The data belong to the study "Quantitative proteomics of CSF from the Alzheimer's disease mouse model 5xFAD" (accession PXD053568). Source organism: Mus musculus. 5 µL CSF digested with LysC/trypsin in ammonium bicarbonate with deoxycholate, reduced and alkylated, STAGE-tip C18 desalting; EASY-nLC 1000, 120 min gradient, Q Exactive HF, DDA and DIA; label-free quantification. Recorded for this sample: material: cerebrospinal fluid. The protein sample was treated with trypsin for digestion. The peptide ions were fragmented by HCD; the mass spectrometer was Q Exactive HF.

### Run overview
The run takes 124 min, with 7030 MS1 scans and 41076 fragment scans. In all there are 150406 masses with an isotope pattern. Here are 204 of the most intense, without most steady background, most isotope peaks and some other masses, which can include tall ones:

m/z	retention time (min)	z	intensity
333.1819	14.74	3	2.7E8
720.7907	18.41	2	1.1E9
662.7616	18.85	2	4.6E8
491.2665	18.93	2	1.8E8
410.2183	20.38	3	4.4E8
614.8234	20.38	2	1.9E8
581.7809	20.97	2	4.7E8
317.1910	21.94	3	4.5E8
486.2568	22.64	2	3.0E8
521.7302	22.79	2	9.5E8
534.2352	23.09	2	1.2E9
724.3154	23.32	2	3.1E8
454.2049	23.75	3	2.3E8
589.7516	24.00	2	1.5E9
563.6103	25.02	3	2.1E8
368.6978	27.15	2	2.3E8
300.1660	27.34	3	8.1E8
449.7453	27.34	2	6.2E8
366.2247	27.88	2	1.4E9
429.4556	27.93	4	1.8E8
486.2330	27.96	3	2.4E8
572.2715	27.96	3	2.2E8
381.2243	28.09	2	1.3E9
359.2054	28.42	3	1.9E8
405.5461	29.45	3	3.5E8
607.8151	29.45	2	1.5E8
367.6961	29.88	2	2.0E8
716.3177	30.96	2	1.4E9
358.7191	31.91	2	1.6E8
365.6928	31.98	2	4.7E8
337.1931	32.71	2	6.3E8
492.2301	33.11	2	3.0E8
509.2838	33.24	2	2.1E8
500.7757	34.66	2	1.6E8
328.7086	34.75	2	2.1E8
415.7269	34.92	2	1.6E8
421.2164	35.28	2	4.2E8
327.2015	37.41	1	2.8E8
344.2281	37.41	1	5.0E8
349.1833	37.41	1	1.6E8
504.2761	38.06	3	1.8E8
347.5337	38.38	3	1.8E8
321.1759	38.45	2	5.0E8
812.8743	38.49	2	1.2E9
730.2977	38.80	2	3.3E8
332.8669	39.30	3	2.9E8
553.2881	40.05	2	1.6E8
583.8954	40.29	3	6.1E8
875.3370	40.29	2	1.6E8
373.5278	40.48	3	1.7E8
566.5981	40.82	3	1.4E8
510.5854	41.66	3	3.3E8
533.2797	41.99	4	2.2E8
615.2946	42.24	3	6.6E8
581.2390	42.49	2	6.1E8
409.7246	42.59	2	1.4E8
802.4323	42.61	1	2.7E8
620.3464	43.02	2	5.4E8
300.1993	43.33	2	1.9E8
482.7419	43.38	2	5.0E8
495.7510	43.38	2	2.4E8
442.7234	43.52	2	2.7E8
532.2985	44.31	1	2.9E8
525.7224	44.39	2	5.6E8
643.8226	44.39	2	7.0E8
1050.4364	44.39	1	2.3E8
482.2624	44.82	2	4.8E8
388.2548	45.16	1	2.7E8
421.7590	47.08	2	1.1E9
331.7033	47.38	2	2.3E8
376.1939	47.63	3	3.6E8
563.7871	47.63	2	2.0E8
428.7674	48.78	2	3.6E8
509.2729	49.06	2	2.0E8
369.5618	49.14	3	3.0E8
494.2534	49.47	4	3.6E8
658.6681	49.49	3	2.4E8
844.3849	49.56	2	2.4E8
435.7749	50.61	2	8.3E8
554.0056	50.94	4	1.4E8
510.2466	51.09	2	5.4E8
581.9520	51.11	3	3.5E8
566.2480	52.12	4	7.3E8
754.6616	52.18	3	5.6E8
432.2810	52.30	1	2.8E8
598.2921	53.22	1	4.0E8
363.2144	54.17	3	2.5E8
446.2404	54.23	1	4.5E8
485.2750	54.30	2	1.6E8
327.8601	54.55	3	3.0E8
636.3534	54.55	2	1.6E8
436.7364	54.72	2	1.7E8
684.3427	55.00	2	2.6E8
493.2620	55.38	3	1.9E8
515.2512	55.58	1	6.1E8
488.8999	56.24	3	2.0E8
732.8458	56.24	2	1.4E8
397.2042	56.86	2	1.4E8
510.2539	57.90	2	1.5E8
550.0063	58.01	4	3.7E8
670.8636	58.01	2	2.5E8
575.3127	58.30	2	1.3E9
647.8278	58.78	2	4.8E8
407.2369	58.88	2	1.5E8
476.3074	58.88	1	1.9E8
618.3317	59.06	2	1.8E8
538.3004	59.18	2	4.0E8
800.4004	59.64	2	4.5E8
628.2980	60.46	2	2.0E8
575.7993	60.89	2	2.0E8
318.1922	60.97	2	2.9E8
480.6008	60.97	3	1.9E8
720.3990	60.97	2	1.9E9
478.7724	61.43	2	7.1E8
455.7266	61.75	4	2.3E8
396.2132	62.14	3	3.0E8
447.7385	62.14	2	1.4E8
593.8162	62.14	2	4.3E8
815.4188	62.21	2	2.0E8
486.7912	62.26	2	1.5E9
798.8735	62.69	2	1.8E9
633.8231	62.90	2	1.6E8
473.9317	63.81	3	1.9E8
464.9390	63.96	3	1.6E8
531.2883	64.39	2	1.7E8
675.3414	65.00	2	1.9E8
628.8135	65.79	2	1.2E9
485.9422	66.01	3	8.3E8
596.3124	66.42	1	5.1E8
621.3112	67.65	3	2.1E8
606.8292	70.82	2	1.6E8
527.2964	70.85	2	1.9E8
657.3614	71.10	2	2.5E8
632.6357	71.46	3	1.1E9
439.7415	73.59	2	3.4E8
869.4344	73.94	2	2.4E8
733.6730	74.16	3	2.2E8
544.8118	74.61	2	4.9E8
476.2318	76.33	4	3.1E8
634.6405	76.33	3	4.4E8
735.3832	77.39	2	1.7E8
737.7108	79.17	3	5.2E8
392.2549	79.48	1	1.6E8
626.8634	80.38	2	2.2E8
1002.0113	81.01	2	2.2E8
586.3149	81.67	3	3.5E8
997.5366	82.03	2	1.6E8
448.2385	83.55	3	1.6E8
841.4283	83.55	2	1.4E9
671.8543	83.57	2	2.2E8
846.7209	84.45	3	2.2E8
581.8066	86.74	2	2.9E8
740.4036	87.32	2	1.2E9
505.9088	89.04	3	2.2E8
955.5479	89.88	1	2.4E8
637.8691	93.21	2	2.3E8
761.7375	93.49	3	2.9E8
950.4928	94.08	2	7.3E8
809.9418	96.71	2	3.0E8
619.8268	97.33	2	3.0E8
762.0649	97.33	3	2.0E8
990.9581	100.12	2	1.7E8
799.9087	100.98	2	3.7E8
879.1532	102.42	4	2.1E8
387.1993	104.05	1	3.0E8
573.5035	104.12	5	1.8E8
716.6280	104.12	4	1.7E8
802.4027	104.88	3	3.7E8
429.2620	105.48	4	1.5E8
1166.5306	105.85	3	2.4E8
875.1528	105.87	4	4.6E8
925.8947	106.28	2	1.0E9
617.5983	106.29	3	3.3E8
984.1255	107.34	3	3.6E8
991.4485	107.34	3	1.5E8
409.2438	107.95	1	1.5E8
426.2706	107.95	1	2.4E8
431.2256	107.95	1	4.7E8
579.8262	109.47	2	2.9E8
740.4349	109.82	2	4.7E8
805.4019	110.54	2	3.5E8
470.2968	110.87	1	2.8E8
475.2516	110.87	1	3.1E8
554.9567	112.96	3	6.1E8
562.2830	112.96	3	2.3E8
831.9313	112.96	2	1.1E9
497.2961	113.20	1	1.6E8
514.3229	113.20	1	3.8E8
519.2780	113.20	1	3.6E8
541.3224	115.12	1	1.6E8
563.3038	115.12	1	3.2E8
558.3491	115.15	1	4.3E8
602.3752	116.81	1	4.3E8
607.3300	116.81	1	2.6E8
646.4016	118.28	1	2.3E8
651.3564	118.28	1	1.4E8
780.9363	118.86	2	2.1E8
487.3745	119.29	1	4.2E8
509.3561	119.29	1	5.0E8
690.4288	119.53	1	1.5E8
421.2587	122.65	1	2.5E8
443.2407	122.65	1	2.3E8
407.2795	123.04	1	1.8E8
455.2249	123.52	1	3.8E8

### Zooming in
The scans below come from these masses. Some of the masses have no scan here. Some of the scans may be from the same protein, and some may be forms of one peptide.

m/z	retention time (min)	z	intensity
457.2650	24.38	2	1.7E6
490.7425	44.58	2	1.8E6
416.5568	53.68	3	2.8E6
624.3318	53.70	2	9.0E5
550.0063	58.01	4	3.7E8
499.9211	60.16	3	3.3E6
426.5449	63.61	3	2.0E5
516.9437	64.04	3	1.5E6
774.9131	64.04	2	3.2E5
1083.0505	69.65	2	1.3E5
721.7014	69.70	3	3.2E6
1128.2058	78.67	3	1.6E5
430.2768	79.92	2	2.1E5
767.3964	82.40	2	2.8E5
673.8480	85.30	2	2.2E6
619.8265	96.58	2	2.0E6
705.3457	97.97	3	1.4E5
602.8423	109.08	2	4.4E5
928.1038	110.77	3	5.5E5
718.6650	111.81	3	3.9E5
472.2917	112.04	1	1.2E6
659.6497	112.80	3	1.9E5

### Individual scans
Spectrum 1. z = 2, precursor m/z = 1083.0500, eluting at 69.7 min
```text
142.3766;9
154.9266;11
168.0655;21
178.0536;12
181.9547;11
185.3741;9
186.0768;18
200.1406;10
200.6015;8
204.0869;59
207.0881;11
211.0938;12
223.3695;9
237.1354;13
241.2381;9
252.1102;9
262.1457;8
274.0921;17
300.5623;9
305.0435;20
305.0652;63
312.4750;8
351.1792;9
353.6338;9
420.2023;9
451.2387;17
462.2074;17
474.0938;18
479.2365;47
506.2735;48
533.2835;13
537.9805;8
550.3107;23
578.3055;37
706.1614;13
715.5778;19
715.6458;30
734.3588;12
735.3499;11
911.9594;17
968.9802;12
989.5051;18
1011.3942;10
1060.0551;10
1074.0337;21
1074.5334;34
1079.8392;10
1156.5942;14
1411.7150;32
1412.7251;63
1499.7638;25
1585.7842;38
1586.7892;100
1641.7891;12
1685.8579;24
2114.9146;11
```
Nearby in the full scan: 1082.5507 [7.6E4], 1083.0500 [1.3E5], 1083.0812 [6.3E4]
ID: NLNHVSSPSASYTLSVPYAR picked at isotope +2 [90%]
From: Phosphatidylinositol-glycan-specific phospholipase D (Gpld1, O70362)
Labelled peaks:
ion	m/z
y4	506.2735
y10	1156.5942
y13	1411.7150
y15	1585.7842
b4	479.2365
b5	578.3055
b4-17	462.2074
b7-18	734.3588
b7-17	735.3499
a2	200.1406
a4	451.2387
a5	550.3107
int(NHV)	351.1792
y13 iso1	1412.7251
y15 iso1	1586.7892

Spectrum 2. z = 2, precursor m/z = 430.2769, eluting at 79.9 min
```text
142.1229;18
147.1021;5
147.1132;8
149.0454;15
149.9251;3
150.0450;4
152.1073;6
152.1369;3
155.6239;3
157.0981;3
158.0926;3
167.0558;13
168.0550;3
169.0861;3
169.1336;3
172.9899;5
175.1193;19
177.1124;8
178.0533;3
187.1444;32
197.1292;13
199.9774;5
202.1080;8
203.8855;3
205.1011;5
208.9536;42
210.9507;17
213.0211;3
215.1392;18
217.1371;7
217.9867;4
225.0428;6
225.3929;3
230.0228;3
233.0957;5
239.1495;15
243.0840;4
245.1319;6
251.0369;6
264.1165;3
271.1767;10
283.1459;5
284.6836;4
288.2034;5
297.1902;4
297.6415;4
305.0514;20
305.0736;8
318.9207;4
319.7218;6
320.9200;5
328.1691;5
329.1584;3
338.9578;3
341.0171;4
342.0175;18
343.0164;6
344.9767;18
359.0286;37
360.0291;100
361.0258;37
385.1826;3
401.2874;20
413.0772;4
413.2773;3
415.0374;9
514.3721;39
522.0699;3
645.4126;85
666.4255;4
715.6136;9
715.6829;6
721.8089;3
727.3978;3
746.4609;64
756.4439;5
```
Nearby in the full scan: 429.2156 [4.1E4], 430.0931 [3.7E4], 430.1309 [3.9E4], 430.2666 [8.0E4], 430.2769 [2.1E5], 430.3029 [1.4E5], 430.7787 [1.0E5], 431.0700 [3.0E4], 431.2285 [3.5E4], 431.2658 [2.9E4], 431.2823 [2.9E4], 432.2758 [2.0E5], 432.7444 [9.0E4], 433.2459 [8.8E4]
ID: ITMIILR [99%]
From: Extracellular matrix protein 2 (Ecm2, Q5FW85)
Labelled peaks:
ion	m/z
y1	175.1193
y2	288.2034
y3	401.2874
y4	514.3721
y5	645.4126
y6	746.4609
b2	215.1392
y1-17	158.0926
y2-17	271.1767
b2-18	197.1292
b3-18	328.1691
a2	187.1444

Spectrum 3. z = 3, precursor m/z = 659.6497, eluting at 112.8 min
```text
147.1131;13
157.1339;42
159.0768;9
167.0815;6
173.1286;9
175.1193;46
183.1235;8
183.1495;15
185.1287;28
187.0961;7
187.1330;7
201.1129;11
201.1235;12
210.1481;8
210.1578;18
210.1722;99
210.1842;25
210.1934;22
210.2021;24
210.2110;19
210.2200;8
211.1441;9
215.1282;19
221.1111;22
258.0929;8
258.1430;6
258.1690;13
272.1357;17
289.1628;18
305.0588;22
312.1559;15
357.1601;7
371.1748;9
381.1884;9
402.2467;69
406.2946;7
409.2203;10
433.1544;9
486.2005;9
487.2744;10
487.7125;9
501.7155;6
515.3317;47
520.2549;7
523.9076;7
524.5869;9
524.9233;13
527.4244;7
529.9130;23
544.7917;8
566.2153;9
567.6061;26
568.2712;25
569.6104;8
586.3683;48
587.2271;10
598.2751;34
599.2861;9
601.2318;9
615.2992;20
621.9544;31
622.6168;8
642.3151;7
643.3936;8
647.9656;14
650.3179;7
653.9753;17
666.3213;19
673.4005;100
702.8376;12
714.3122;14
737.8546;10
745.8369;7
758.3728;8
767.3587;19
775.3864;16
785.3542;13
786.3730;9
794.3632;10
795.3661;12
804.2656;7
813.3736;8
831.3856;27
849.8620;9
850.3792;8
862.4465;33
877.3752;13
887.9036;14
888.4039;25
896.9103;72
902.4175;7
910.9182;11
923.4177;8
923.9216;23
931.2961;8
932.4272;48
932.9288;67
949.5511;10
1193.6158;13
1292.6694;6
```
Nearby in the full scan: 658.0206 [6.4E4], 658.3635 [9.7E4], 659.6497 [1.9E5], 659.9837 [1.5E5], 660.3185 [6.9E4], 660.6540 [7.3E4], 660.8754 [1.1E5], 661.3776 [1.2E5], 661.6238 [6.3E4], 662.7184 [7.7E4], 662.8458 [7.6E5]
ID: LAMQEFMILPVGAESFR, carrying a calcium ion in place of two protons (+37.947 Da) at an undetermined site [90%]
From: Gamma-enolase (Eno2, P17183)
Labelled peaks:
ion	m/z
y1	175.1193
y3	409.2203
y6	666.3213
y8	862.4465
y13^2	767.3587
y14^2	831.3856
y15^2	896.9103
y15^3	598.2751
y16^2	932.4272
y16^3	621.9544
b2	185.1287
y4-18	520.2549
y15-18^2	887.9036
y15-17^2	888.4039
y16-18^2	923.4177
y16-17^2	923.9216
a2	157.1339
parent-17^3	653.9753
y16^2 iso1	932.9288

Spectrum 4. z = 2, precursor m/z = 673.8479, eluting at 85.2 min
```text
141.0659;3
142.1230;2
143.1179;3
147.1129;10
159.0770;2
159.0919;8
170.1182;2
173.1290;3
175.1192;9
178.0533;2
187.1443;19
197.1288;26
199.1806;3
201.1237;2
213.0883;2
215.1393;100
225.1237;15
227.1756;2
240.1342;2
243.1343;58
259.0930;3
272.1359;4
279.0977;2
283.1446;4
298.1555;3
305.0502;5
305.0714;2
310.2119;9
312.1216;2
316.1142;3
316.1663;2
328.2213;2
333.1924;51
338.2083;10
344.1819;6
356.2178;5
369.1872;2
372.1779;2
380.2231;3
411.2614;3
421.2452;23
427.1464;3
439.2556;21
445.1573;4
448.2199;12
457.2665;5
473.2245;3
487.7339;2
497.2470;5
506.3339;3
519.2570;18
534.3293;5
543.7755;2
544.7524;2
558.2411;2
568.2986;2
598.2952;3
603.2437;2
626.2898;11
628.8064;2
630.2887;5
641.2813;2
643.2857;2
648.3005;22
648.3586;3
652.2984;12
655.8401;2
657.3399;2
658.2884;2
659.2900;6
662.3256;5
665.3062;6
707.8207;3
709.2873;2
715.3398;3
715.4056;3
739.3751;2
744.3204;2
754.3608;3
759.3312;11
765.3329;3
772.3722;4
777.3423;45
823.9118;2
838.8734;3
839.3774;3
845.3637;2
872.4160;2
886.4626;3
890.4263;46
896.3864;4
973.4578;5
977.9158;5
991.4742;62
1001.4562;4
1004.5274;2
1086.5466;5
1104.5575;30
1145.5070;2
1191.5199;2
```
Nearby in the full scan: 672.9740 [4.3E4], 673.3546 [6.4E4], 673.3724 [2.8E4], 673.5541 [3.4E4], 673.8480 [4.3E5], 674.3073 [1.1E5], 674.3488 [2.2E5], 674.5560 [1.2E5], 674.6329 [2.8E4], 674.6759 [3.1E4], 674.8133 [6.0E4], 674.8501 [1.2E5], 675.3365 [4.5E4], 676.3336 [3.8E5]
ID: ELLTLEEADWK [99%]
From: Phosphatidylinositol-glycan-specific phospholipase D (Gpld1, O70362)
Labelled peaks:
ion	m/z
y1	147.1129
y2	333.1924
y3	448.2199
y4	519.2570
y5	648.3005
y6	777.3423
y7	890.4263
y8	991.4742
y9	1104.5575
b2	243.1343
b3	356.2178
b4	457.2665
y2-17	316.1663
y5-18	630.2887
y6-18	759.3312
y7-18	872.4160
y8-18	973.4578
y9-18	1086.5466
y9-18^2	543.7755
b2-18	225.1237
b3-18	338.2083
b4-18	439.2556
a2	215.1393
a3	328.2213
int(LL-28)	199.1806
int(LL)	227.1756
int(EE)	259.0930
int(EAD)	316.1142
int(TLE)	344.1819
int(LEE)	372.1779
int(EEAD)	445.1573
int(TLEE)	473.2245
immonium W	159.0919

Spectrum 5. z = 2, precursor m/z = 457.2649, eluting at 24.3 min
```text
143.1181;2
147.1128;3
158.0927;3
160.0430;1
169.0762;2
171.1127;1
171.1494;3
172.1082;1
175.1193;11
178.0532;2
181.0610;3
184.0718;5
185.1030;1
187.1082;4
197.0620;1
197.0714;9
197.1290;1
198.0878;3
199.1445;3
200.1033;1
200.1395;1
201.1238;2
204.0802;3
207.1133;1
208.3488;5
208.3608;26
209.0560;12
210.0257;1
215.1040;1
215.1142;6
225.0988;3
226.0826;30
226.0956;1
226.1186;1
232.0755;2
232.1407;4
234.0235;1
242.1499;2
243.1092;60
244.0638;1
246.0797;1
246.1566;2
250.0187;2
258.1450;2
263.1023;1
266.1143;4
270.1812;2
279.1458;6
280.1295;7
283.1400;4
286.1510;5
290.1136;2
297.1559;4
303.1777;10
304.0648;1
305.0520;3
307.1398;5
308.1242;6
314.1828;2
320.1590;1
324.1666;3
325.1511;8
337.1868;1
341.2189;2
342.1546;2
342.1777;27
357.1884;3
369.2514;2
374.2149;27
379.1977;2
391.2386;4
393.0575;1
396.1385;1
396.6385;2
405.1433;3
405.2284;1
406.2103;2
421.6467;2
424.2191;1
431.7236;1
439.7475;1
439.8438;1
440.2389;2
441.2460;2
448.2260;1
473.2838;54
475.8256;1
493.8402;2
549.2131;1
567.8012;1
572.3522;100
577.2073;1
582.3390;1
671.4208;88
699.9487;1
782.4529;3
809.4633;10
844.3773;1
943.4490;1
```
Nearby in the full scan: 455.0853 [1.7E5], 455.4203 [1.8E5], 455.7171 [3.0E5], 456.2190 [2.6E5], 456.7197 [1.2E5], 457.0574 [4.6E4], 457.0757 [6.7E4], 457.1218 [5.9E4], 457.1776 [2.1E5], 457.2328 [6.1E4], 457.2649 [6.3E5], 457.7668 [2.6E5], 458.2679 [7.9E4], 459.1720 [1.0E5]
ID: NQVVVAAGR [99%]
From: Phosphatidylinositol-glycan-specific phospholipase D (Gpld1, O70362)
Labelled peaks:
ion	m/z
y1	175.1193
y2	232.1407
y3	303.1777
y4	374.2149
y5	473.2838
y6	572.3522
y7	671.4208
b2	243.1092
b3	342.1777
b4	441.2460
y1-17	158.0927
y3-17	286.1510
y4-17	357.1884
y8-17	782.4529
b2-18	225.0988
b2-17	226.0826
b3-18	324.1666
b3-17	325.1511
b4-17	424.2191
a2	215.1142
a3	314.1828
int(VA-28)	143.1181
int(VA)	171.1127
int(VV-28)	171.1494
int(VV)	199.1445
int(AAG)	200.1033
int(VAA)	242.1499
int(VVA)	270.1812
int(VVAA)	341.2189
int(VVVA)	369.2514

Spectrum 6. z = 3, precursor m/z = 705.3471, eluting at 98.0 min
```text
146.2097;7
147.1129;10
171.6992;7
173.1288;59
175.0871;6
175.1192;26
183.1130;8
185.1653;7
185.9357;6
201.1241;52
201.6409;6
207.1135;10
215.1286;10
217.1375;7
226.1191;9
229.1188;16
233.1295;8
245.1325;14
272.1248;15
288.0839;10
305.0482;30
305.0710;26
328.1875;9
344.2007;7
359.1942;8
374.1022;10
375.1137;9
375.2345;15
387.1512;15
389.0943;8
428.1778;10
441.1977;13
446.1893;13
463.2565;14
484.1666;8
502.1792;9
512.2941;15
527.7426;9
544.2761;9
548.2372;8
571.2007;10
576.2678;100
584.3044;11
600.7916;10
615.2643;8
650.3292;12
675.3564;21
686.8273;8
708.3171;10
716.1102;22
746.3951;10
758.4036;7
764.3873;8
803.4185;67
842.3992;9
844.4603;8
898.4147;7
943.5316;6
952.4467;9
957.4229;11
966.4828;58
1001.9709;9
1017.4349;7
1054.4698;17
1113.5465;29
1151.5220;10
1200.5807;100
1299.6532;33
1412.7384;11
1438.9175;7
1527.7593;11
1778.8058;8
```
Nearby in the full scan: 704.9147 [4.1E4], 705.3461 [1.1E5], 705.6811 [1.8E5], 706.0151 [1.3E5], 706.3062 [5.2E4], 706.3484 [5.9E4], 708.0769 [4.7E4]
ID: LSDDGVDLVSFYGAYHSLR [99%]
From: Extracellular matrix protein 2 (Ecm2, Q5FW85)
Labelled peaks:
ion	m/z
y1	175.1192
y3	375.2345
y4	512.2941
y5	675.3564
y6	746.3951
y7	803.4185
y8	966.4828
y9	1113.5465
y10	1200.5807
y10^2	600.7916
y11	1299.6532
y11^2	650.3292
y12	1412.7384
y13	1527.7593
y13^2	764.3873
b2	201.1241
b2-18	183.1130
a2	173.1288
int(DL)	229.1188
int(DGV)	272.1248
int(DDG)	288.0839
int(VDL)	328.1875
int(SDDG)	375.1137
int(DDGV)	387.1512

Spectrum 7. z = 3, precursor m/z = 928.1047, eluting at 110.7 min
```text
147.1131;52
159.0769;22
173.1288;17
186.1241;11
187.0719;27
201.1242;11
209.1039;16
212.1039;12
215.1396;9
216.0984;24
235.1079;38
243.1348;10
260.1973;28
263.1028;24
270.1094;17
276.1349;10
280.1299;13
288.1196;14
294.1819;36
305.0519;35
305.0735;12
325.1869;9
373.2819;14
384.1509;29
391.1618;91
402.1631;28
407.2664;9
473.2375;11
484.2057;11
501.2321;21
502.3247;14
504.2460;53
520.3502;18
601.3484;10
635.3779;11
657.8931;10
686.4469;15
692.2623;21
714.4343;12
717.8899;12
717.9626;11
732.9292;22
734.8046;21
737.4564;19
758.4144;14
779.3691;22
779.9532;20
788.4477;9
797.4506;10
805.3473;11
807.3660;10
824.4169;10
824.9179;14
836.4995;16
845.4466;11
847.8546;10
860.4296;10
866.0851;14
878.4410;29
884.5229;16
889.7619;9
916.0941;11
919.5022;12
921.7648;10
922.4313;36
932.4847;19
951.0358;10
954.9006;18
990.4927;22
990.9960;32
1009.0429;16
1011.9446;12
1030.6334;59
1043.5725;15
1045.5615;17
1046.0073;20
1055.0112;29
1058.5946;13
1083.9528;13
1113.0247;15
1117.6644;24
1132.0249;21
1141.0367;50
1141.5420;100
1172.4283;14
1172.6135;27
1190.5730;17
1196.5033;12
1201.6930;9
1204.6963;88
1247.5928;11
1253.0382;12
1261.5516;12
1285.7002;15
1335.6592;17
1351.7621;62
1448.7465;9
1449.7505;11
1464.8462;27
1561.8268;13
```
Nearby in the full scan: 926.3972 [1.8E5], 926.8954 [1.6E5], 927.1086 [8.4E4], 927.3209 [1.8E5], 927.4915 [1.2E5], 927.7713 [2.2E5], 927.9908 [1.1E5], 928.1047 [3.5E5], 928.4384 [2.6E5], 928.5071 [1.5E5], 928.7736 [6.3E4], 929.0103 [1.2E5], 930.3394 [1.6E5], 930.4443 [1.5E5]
ID: DATNVGDEGGFAPNILENS(ph)EALELVK [40%]; else something else [60%]
From: Gamma-enolase (Eno2, P17183), if the peptide is right
Labelled peaks:
ion	m/z
y1	147.1131
y14^2	824.9179
y15^2	860.4296
y18^2	990.9960
y20^2	1113.0247
y21^2	1141.5420
y24^3	866.0851
y25^3	889.7619
b2	187.0719
b3	288.1196
b4	402.1631
b5	501.2321
b3-18	270.1094
b4-18	384.1509
b5-17	484.2057
a2	159.0769
a5	473.2375
parent-17^3	922.4313
int(GFA)	276.1349
int(PNI)	325.1869
int(EGGF)	391.1618

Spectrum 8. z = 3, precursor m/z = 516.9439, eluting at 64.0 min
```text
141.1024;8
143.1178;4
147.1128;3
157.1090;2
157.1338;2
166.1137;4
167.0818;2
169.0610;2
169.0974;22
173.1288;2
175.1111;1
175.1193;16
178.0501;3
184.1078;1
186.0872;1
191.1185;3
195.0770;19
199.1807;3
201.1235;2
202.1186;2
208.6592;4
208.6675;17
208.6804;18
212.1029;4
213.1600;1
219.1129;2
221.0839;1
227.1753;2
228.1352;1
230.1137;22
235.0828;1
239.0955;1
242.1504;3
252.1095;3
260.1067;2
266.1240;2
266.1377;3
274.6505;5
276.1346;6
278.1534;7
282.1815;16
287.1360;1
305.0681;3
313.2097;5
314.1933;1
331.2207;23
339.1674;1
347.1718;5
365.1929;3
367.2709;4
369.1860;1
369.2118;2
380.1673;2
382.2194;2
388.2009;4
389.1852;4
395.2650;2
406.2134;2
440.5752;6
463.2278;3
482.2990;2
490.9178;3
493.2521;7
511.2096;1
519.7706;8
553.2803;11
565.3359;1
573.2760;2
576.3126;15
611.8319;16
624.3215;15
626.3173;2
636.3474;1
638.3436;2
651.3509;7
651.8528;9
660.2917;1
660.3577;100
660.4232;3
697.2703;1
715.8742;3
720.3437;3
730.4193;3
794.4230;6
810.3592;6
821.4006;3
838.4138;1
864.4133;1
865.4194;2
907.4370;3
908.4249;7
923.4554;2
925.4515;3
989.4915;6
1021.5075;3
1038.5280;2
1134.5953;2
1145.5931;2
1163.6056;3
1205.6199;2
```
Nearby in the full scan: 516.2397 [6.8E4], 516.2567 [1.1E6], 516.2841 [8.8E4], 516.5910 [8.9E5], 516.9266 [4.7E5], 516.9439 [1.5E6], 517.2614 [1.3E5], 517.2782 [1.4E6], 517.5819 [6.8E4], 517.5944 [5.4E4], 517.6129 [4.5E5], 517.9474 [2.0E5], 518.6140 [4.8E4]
ID: TQPALLSTFSGDRR [99%]
From: Phosphatidylinositol-glycan-specific phospholipase D (Gpld1, O70362)
Labelled peaks:
ion	m/z
y1	175.1193
y2	331.2207
y2^2	166.1137
y6^2	369.1860
y7	838.4138
y8	925.4515
y8^2	463.2278
y9	1038.5280
y9^2	519.7706
y10^2	576.3126
y11^2	611.8319
y12^2	660.3577
y12^3	440.5752
b2	230.1137
y1-18	157.1090
y2-18	313.2097
y2-17	314.1933
y5-17	573.2760
y6-17	720.3437
y8-18	907.4370
y8-17	908.4249
y9-17	1021.5075
y10-17	1134.5953
y11-17	1205.6199
y12-18^2	651.3509
y13-17^2	715.8742
b2-18	212.1029
a2	202.1186
int(PA-28)	141.1024
int(PA)	169.0974
int(LS-28)	173.1288
int(LL-28)	199.1807
int(LS)	201.1235
int(LL)	227.1753
int(PAL)	282.1815
int(PALL)	395.2650
int(PALLS)	482.2990
y12-18^2 iso1	651.8528
Likely interfering peptide: LNHQMEGLAFQMK (3+, m/z 516.26): y1 147.1128, b2 228.1352, y2 278.1534, b3 365.1929, y3 406.2134, b4 493.2521, y4 553.2803, y5 624.3215, y7 794.4230, b7 810.3592

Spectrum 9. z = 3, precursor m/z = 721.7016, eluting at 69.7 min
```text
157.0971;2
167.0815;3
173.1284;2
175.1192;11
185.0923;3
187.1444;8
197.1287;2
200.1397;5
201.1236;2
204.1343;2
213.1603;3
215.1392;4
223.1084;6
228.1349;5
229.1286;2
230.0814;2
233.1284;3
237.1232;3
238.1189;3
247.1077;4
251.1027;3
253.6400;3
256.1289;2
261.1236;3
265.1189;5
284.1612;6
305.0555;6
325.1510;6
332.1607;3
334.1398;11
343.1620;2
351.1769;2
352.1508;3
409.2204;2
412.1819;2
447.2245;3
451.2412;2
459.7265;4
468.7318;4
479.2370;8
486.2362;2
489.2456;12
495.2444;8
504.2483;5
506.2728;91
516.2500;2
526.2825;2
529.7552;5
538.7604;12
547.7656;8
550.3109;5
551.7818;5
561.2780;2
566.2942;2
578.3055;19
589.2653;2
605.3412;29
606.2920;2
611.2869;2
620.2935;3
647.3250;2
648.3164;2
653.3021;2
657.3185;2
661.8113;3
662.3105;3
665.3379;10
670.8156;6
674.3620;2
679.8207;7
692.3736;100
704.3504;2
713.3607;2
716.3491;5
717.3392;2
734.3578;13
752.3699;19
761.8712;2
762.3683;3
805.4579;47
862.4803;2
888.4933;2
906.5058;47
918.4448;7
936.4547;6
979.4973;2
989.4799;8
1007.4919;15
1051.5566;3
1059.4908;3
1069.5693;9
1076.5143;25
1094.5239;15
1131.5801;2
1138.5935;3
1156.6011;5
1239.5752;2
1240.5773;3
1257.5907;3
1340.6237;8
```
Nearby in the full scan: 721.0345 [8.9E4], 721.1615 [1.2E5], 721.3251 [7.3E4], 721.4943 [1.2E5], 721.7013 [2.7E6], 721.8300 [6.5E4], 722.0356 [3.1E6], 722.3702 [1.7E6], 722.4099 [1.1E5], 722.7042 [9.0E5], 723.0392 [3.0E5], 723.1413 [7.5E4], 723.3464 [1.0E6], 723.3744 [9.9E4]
ID: NLNHVSSPSASYTLSVPYAR [99%]
From: Phosphatidylinositol-glycan-specific phospholipase D (Gpld1, O70362)
Labelled peaks:
ion	m/z
y1	175.1192
y3	409.2204
y4	506.2728
y4^2	253.6400
y5	605.3412
y6	692.3736
y7	805.4579
y8	906.5058
y9	1069.5693
y10	1156.6011
b2	228.1349
b4	479.2370
b5	578.3055
b6	665.3379
b7	752.3699
b9	936.4547
b9^2	468.7318
b10	1007.4919
b10^2	504.2483
b11	1094.5239
b11^2	547.7656
b12	1257.5907
b13^2	679.8207
y2-17	229.1286
y4-17	489.2456
y6-18	674.3620
y8-18	888.4933
y9-18	1051.5566
y9-18^2	526.2825
y10-18	1138.5935
b3-17	325.1510
b5-17	561.2780
b6-18	647.3250
b6-17	648.3164
b7-18	734.3578
b9-18	918.4448
b9-18^2	459.7265
b10-18	989.4799
b10-18^2	495.2444
b11-18	1076.5143
b11-18^2	538.7604
b12-18	1239.5752
b12-18^2	620.2935
b13-18	1340.6237
b13-18^2	670.8156
a2	200.1397
a4	451.2412
a5	550.3109
a10	979.4973
int(SP-28)	157.0971
int(SP-18)	167.0815
int(LS-28)	173.1284
int(SP)	185.0923
int(TL-28)	187.1444
int(VP)	197.1287
int(LS)	201.1236
int(TL)	215.1392
int(SY-28)	223.1084
int(PY-28)	233.1284
int(YT-28)	237.1232
int(PSA-18)	238.1189
int(YT-18)	247.1077
int(SY)	251.1027
int(PSA)	256.1289
int(PY)	261.1236
int(YT)	265.1189
int(SVP)	284.1612
int(PYA)	332.1607
int(SYT-18)	334.1398
int(SPSA)	343.1620
int(NHV)	351.1769
int(SYT)	352.1508
int(SVPY)	447.2245
b12-18 iso1	1240.5773

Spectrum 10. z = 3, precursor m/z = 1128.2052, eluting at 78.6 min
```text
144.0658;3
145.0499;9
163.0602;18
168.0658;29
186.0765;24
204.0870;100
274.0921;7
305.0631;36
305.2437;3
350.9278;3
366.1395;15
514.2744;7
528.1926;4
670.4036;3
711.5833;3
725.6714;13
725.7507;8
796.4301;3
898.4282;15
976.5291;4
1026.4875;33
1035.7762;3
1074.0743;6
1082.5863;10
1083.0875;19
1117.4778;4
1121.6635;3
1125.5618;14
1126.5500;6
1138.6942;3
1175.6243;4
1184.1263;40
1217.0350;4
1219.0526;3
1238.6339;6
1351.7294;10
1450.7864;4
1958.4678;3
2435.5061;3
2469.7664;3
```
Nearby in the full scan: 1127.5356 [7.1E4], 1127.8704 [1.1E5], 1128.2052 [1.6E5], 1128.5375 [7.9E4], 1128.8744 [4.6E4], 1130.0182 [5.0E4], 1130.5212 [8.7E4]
ID: VN(HexNAc2Hex5)GTLTQVLLVGAPTHDDVSK picked at isotope +2 [90%]
From: Phosphatidylinositol-glycan-specific phospholipase D (Gpld1, O70362)
Labelled peaks:
ion	m/z
y8	898.4282
y10	1026.4875
y11	1125.5618
y12	1238.6339
y13	1351.7294
y14	1450.7864
b11	1138.6942
b8-17	796.4301
b11-17	1121.6635
oxonium HexNAc fragment	144.0658
oxonium HexNAc-2H2O	168.0658
oxonium HexNAc-H2O	186.0765
oxonium HexNAc	204.0870
oxonium HexHexNAc	366.1395
oxonium Hex2HexNAc	528.1926
Y0^2	1082.5863
Y1^2	1184.1263
Y0^2 iso1	1083.0875

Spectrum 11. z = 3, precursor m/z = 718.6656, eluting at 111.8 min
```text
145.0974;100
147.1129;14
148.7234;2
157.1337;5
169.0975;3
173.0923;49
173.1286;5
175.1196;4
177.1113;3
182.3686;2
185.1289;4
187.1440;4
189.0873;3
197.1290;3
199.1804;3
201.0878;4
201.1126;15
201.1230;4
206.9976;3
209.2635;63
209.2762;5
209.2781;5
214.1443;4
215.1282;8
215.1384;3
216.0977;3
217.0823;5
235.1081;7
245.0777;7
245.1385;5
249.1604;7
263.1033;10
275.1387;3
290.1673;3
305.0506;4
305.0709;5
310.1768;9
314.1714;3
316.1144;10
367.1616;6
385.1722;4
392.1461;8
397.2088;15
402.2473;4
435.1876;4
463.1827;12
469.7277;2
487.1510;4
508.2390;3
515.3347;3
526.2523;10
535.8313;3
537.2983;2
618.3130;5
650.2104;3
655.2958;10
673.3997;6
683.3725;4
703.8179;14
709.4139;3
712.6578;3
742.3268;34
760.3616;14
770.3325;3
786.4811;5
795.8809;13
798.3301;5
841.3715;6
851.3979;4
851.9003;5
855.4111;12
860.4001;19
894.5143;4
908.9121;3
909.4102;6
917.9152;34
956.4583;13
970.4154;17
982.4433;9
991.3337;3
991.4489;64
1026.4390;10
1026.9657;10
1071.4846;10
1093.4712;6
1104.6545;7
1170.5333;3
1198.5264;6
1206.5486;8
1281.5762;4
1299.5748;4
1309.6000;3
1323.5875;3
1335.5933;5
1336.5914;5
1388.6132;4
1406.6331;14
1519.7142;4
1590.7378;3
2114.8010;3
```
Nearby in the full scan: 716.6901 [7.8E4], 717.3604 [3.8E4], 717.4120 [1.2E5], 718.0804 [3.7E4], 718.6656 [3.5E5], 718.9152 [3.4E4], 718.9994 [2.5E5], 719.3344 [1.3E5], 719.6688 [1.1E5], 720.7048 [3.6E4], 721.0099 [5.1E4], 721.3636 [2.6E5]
ID: TAFDEAIAELDTLSEESYK, carrying a sodium ion in place of a proton (+21.982 Da) at an undetermined site [90%]
From: 14-3-3 protein zeta/delta (Ywhaz, P63101)
Labelled peaks:
ion	m/z
y1	147.1129
y2	310.1768
y3	397.2088
y4	526.2523
y5	655.2958
y6	742.3268
y7	855.4111
y8	956.4583
y9	1093.4712
y10	1206.5486
y11	1335.5933
y12	1406.6331
y12^2	703.8179
y13	1519.7142
y13^2	760.3616
y14^2	795.8809
y15^2	860.4001
y16^2	917.9152
y17^2	991.4489
y18^2	1026.9657
b2	173.0923
b4	435.1876
b11	1198.5264
b12	1299.5748
y4-18	508.2390
y8-18^2	469.7277
y12-18	1388.6132
y15-18^2	851.3979
y16-18^2	908.9121
y16-17^2	909.4102
y17-18^2	982.4433
a2	145.0974
a11	1170.5333
parent-18^3	712.6578
int(AI-28)	157.1337
int(LS-28)	173.1286
int(AI)	185.1289
int(TL-28)	187.1440
int(SE-28)	189.0873
int(TL-18)	197.1290
int(EA)	201.0878
int(LS)	201.1230
int(TL)	215.1384
int(SE)	217.0823
int(FD-28)	235.1081
int(DE)	245.0777
int(FD)	263.1033
int(EAI)	314.1714
int(DEA)	316.1144
int(FDE)	392.1461
int(AFDE)	463.1827
y15-18^2 iso1	851.9003
y11 iso1	1336.5914

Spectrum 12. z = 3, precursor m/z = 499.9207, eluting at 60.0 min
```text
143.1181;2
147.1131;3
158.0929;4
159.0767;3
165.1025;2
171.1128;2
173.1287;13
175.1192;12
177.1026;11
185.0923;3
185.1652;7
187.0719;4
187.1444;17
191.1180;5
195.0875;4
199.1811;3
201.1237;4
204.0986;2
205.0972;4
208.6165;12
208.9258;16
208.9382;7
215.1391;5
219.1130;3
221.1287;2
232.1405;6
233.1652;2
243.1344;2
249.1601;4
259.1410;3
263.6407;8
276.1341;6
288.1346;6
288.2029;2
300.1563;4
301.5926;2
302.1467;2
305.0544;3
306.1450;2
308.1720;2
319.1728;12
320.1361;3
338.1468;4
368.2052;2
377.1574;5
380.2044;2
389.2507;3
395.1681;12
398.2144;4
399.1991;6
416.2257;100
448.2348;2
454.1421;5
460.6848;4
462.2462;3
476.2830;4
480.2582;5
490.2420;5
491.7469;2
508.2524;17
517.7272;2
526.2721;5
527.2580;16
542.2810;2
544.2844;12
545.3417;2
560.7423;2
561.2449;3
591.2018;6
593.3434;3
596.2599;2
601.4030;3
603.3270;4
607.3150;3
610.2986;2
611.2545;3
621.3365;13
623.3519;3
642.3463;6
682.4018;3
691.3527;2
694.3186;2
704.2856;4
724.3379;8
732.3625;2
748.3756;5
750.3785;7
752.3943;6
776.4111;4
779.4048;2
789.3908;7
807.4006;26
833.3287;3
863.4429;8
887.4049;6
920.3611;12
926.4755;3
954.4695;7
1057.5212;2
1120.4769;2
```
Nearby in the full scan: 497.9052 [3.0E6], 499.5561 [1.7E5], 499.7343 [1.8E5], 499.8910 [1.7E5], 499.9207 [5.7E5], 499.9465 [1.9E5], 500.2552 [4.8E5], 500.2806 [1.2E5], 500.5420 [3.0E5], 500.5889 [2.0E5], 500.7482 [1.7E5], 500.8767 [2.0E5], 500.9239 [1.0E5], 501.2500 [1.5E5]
ID: EAHGILEGFQPSGR [99%]
From: a variant or close relative of Phosphatidylinositol-glycan-specific phospholipase D (Gpld1, O70362)
Labelled peaks:
ion	m/z
y1	175.1192
y2	232.1405
y3	319.1728
y4	416.2257
y4^2	208.6165
y5	544.2844
y6	691.3527
y7	748.3756
b3	338.1468
b4	395.1681
b5	508.2524
b6	621.3365
b7	750.3785
b8	807.4006
b9	954.4695
y1-17	158.0929
y3-17	302.1467
y4-18	398.2144
y4-17	399.1991
y5-18	526.2721
y5-17	527.2580
y5-18^2	263.6407
b3-18	320.1361
b4-18	377.1574
b5-18	490.2420
b6-18	603.3270
b7-18	732.3625
b8-18	789.3908
a5	480.2582
a6	593.3434
a8	779.4048
a9	926.4755
int(GI-28)	143.1181
int(EG-28)	159.0767
int(GI)	171.1128
int(GF-28)	177.1026
int(PS)	185.0923
int(EG)	187.0719
int(HG)	195.0875
int(GF)	205.0972
int(LE-28)	215.1391
int(LE)	243.1344
int(FQ)	276.1341
int(LEG)	300.1563
int(HGI)	308.1720

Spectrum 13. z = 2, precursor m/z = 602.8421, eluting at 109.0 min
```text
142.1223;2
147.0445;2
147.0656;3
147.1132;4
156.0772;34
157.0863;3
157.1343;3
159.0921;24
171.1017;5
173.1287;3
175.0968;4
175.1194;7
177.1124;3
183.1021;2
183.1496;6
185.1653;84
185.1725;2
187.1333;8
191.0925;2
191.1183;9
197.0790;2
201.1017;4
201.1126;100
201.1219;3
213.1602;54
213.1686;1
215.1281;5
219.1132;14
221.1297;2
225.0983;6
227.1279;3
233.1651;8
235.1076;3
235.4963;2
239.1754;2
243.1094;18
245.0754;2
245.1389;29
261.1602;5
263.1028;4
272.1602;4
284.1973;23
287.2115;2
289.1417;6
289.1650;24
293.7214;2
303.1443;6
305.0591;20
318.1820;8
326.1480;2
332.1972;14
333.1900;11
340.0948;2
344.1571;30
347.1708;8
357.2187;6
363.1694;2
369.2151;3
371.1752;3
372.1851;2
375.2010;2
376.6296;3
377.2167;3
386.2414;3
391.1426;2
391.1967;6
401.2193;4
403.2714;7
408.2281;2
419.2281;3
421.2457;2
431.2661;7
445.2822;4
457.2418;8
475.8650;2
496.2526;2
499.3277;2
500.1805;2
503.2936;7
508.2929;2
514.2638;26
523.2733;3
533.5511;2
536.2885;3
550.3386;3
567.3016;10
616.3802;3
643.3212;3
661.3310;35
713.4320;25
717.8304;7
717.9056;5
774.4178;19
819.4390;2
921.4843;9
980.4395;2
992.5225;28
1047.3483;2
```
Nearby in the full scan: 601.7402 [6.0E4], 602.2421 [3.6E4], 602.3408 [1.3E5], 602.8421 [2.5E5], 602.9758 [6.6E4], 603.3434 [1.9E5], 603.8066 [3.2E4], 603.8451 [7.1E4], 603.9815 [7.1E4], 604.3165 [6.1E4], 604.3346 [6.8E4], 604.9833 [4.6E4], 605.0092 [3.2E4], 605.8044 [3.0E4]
ID: LVAFLFGITSH [99%]
From: Phosphatidylinositol-glycan-specific phospholipase D (Gpld1, O70362)
Labelled peaks:
ion	m/z
y1	156.0772
y2	243.1094
y3	344.1571
y4	457.2418
y5	514.2638
y6	661.3310
y7	774.4178
y8	921.4843
y9	992.5225
b2	213.1602
b3	284.1973
b4	431.2661
y2-18	225.0983
y3-18	326.1480
y5-18	496.2526
y6-18	643.3212
a2	185.1653
a4	403.2714
int(AF-28)	191.1183
int(AF)	219.1132
int(FL-28)	233.1651
int(FL)	261.1602
int(GIT)	272.1602
int(VAF)	318.1820
int(AFL)	332.1972
int(FLF)	408.2281
int(FGIT)	419.2281

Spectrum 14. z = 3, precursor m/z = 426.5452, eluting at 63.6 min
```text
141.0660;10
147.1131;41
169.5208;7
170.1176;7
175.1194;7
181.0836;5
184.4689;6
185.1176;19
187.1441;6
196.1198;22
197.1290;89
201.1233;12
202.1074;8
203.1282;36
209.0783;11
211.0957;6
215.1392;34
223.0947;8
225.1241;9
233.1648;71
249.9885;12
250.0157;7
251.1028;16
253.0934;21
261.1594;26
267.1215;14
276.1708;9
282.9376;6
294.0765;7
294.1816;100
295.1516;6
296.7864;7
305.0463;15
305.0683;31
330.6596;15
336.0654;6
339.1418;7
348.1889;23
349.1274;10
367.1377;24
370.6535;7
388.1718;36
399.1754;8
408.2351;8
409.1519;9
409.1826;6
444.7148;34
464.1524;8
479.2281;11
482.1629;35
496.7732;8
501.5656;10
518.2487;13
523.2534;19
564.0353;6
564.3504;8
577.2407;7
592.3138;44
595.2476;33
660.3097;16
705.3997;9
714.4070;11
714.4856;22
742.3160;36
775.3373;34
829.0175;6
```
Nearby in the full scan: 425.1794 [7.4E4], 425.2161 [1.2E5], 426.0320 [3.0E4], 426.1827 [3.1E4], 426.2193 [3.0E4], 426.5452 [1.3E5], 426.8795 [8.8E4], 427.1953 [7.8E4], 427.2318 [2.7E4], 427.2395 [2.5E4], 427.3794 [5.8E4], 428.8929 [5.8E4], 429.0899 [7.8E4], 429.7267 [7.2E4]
ID: ELFLDHNDFK [99%]
From: Extracellular matrix protein 2 (Ecm2, Q5FW85)
Labelled peaks:
ion	m/z
y1	147.1131
y2	294.1816
y4	523.2534
y5	660.3097
y5^2	330.6596
y6	775.3373
y6^2	388.1718
y7^2	444.7148
y8^2	518.2487
y2-18	276.1708
b2-18	225.1241
a2	215.1392
int(DHN)	367.1377
int(DHND)	482.1629

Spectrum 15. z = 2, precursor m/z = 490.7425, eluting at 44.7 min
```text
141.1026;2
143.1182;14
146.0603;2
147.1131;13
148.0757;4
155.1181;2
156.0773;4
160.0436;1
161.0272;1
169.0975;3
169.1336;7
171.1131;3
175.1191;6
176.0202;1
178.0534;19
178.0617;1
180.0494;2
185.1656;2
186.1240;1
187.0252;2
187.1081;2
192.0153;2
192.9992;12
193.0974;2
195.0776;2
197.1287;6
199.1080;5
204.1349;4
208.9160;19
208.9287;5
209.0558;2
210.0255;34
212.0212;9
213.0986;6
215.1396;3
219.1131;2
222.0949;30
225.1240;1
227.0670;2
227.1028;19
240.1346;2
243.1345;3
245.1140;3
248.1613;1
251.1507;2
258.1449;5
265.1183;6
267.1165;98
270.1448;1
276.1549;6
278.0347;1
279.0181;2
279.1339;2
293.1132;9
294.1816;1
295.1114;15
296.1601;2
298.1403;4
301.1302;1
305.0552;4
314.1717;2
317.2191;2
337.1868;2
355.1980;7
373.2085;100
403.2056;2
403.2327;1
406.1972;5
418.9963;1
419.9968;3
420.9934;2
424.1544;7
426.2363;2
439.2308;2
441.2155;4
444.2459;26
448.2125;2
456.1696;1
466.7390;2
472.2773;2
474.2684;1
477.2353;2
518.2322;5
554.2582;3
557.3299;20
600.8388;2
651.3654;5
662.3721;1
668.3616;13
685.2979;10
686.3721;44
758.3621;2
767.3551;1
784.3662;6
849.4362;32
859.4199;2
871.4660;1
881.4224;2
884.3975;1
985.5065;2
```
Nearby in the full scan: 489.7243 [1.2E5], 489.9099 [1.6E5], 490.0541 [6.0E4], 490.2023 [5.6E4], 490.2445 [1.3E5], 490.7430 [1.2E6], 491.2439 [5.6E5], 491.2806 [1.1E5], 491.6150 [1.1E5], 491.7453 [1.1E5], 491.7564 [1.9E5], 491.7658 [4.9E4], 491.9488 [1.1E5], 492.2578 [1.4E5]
ID: MYELAPEK [99%]
From: Phosphatidylinositol-glycan-specific phospholipase D (Gpld1, O70362)
Labelled peaks:
ion	m/z
y1	147.1131
y2	276.1549
y3	373.2085
y4	444.2459
y5	557.3299
y6	686.3721
y7	849.4362
b2	295.1114
b3	424.1544
y2-18	258.1449
y3-18	355.1980
y4-18	426.2363
y6-18	668.3616
a2	267.1165
int(AP-28)	141.1026
int(AP)	169.0975
int(PE-28)	199.1080
int(EL-28)	215.1396
int(EL-18)	225.1240
int(PE)	227.1028
int(EL)	243.1345
int(YE-28)	265.1183
int(YE)	293.1132
int(ELA-18)	296.1601
int(APE)	298.1403
int(ELA)	314.1717
int(YEL)	406.1972
int(YELA)	477.2353

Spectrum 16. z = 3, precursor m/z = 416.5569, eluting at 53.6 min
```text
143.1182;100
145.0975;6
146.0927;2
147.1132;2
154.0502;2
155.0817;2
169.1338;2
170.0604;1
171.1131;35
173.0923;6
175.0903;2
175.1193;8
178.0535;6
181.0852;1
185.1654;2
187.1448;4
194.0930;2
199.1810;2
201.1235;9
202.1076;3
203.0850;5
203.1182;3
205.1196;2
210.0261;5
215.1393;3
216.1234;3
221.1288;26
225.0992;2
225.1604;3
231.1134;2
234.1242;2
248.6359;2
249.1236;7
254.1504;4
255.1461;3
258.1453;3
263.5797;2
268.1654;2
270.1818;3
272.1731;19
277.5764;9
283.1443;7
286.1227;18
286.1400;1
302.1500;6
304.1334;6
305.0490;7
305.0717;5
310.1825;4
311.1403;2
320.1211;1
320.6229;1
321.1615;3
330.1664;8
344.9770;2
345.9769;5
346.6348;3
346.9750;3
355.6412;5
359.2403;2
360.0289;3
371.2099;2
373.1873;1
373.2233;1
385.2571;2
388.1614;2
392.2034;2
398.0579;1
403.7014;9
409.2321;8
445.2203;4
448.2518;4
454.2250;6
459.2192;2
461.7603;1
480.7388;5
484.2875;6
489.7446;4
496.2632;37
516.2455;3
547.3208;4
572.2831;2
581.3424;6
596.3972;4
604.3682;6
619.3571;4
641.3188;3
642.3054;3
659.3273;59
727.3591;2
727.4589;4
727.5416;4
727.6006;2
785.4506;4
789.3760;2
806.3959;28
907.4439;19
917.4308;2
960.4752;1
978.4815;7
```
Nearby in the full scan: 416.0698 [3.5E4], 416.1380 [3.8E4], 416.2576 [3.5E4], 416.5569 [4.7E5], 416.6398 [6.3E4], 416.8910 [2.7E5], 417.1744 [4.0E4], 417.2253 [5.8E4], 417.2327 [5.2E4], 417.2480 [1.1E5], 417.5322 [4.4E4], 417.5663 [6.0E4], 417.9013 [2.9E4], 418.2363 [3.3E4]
ID: GIVATFYSHPR [99%]
From: Phosphatidylinositol-glycan-specific phospholipase D (Gpld1, O70362)
Labelled peaks:
ion	m/z
y1	175.1193
y2	272.1731
y3	409.2321
y3^2	205.1196
y4	496.2632
y4^2	248.6359
y5	659.3273
y5^2	330.1664
y6	806.3959
y6^2	403.7014
y7	907.4439
y7^2	454.2250
y8	978.4815
y8^2	489.7446
b2	171.1131
b3	270.1818
y2-17	255.1461
y3-17	392.2034
y5-18	641.3188
y5-17	642.3054
y5-18^2	321.1615
y6-17	789.3760
y7-18^2	445.2203
y8-18	960.4752
y8-18^2	480.7388
a2	143.1182
int(AT-28)	145.0975
int(AT-18)	155.0817
int(AT)	173.0923
int(TF-28)	221.1288
int(SH)	225.0992
int(TF-18)	231.1134
int(TF)	249.1236
int(FY-28)	283.1443
int(FY)	311.1403
int(YSH)	388.1614

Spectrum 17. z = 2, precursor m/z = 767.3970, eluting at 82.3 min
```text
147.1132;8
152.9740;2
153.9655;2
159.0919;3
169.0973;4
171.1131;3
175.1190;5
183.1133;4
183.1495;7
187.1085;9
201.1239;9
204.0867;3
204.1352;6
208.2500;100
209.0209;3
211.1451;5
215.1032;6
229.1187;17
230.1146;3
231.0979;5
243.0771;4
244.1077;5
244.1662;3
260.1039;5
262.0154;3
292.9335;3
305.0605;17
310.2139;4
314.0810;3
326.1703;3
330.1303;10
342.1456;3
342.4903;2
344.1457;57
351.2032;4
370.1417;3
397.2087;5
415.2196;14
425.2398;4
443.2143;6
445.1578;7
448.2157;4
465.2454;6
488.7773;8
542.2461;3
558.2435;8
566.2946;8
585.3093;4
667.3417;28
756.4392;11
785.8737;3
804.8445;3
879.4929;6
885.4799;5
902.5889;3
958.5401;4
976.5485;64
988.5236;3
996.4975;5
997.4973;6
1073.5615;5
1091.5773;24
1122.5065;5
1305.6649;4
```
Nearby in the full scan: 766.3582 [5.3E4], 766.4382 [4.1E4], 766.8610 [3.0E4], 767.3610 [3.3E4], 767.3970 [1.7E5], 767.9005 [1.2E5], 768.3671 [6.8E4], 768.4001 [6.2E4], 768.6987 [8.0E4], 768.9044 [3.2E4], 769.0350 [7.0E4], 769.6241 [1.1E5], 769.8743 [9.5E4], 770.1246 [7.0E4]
ID: LDDVDPLVTTNFGK [99%]
From: Neuroligin-1 (Nlgn1, Q99K10)
Labelled peaks:
ion	m/z
y1	147.1132
y2	204.1352
y3	351.2032
y4	465.2454
y5	566.2946
y6	667.3417
y8	879.4929
y9	976.5485
y9^2	488.7773
y10	1091.5773
y12	1305.6649
b2	229.1187
b3	344.1457
b4	443.2143
b5	558.2435
y2-17	187.1085
y4-17	448.2157
y9-18	958.5401
y10-18	1073.5615
a2	201.1239
a4	415.2196
int(PL-28)	183.1495
int(PL)	211.1451
int(DV)	215.1032
int(PLV)	310.2139
int(DPL)	326.1703
int(DDV)	330.1303
int(VDPL)	425.2398
int(DDVD)	445.1578

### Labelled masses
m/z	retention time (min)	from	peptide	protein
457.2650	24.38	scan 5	NQVVVAAGR	Gpld1
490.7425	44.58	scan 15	MYELAPEK	Gpld1
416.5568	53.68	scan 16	GIVATFYSHPR	Gpld1
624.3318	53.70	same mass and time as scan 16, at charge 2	GIVATFYSHPR	Gpld1
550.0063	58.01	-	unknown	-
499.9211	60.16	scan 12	EAHGILEGFQPSGR	a variant or close relative of Gpld1
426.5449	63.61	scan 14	ELFLDHNDFK	Ecm2
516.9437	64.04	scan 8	TQPALLSTFSGDRR	Gpld1
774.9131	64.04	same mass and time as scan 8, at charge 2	TQPALLSTFSGDRR	Gpld1
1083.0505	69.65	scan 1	NLNHVSSPSASYTLSVPYAR picked at isotope +2	Gpld1
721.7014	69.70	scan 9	NLNHVSSPSASYTLSVPYAR	Gpld1
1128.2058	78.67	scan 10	VN(HexNAc2Hex5)GTLTQVLLVGAPTHDDVSK picked at isotope +2	Gpld1
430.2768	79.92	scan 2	ITMIILR	Ecm2
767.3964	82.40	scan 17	LDDVDPLVTTNFGK	Nlgn1
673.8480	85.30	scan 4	ELLTLEEADWK	Gpld1
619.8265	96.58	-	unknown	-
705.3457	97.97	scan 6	LSDDGVDLVSFYGAYHSLR	Ecm2
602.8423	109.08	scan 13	LVAFLFGITSH	Gpld1
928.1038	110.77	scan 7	DATNVGDEGGFAPNILENS(ph)EALELVK (only a guess)	Eno2, if the peptide is right
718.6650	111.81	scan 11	TAFDEAIAELDTLSEESYK with a sodium ion in place of a proton (+21.982 Da) (unlocalised)	Ywhaz
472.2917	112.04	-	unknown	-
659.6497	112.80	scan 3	LAMQEFMILPVGAESFR, carrying a calcium ion in place of two protons (+37.947 Da) at an undetermined site	Eno2

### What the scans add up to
- Scans 1, 4, 5, 8, 9, 10, 12, 13, 15 and 16: 9 peptides of Phosphatidylinositol-glycan-specific phospholipase D (Gpld1, O70362) or of its close relatives.
- Scans 2, 6 and 14: 3 peptides of Extracellular matrix protein 2 (Ecm2, Q5FW85). These scans cover residues 482-488 and 564-592 of its 670 residues.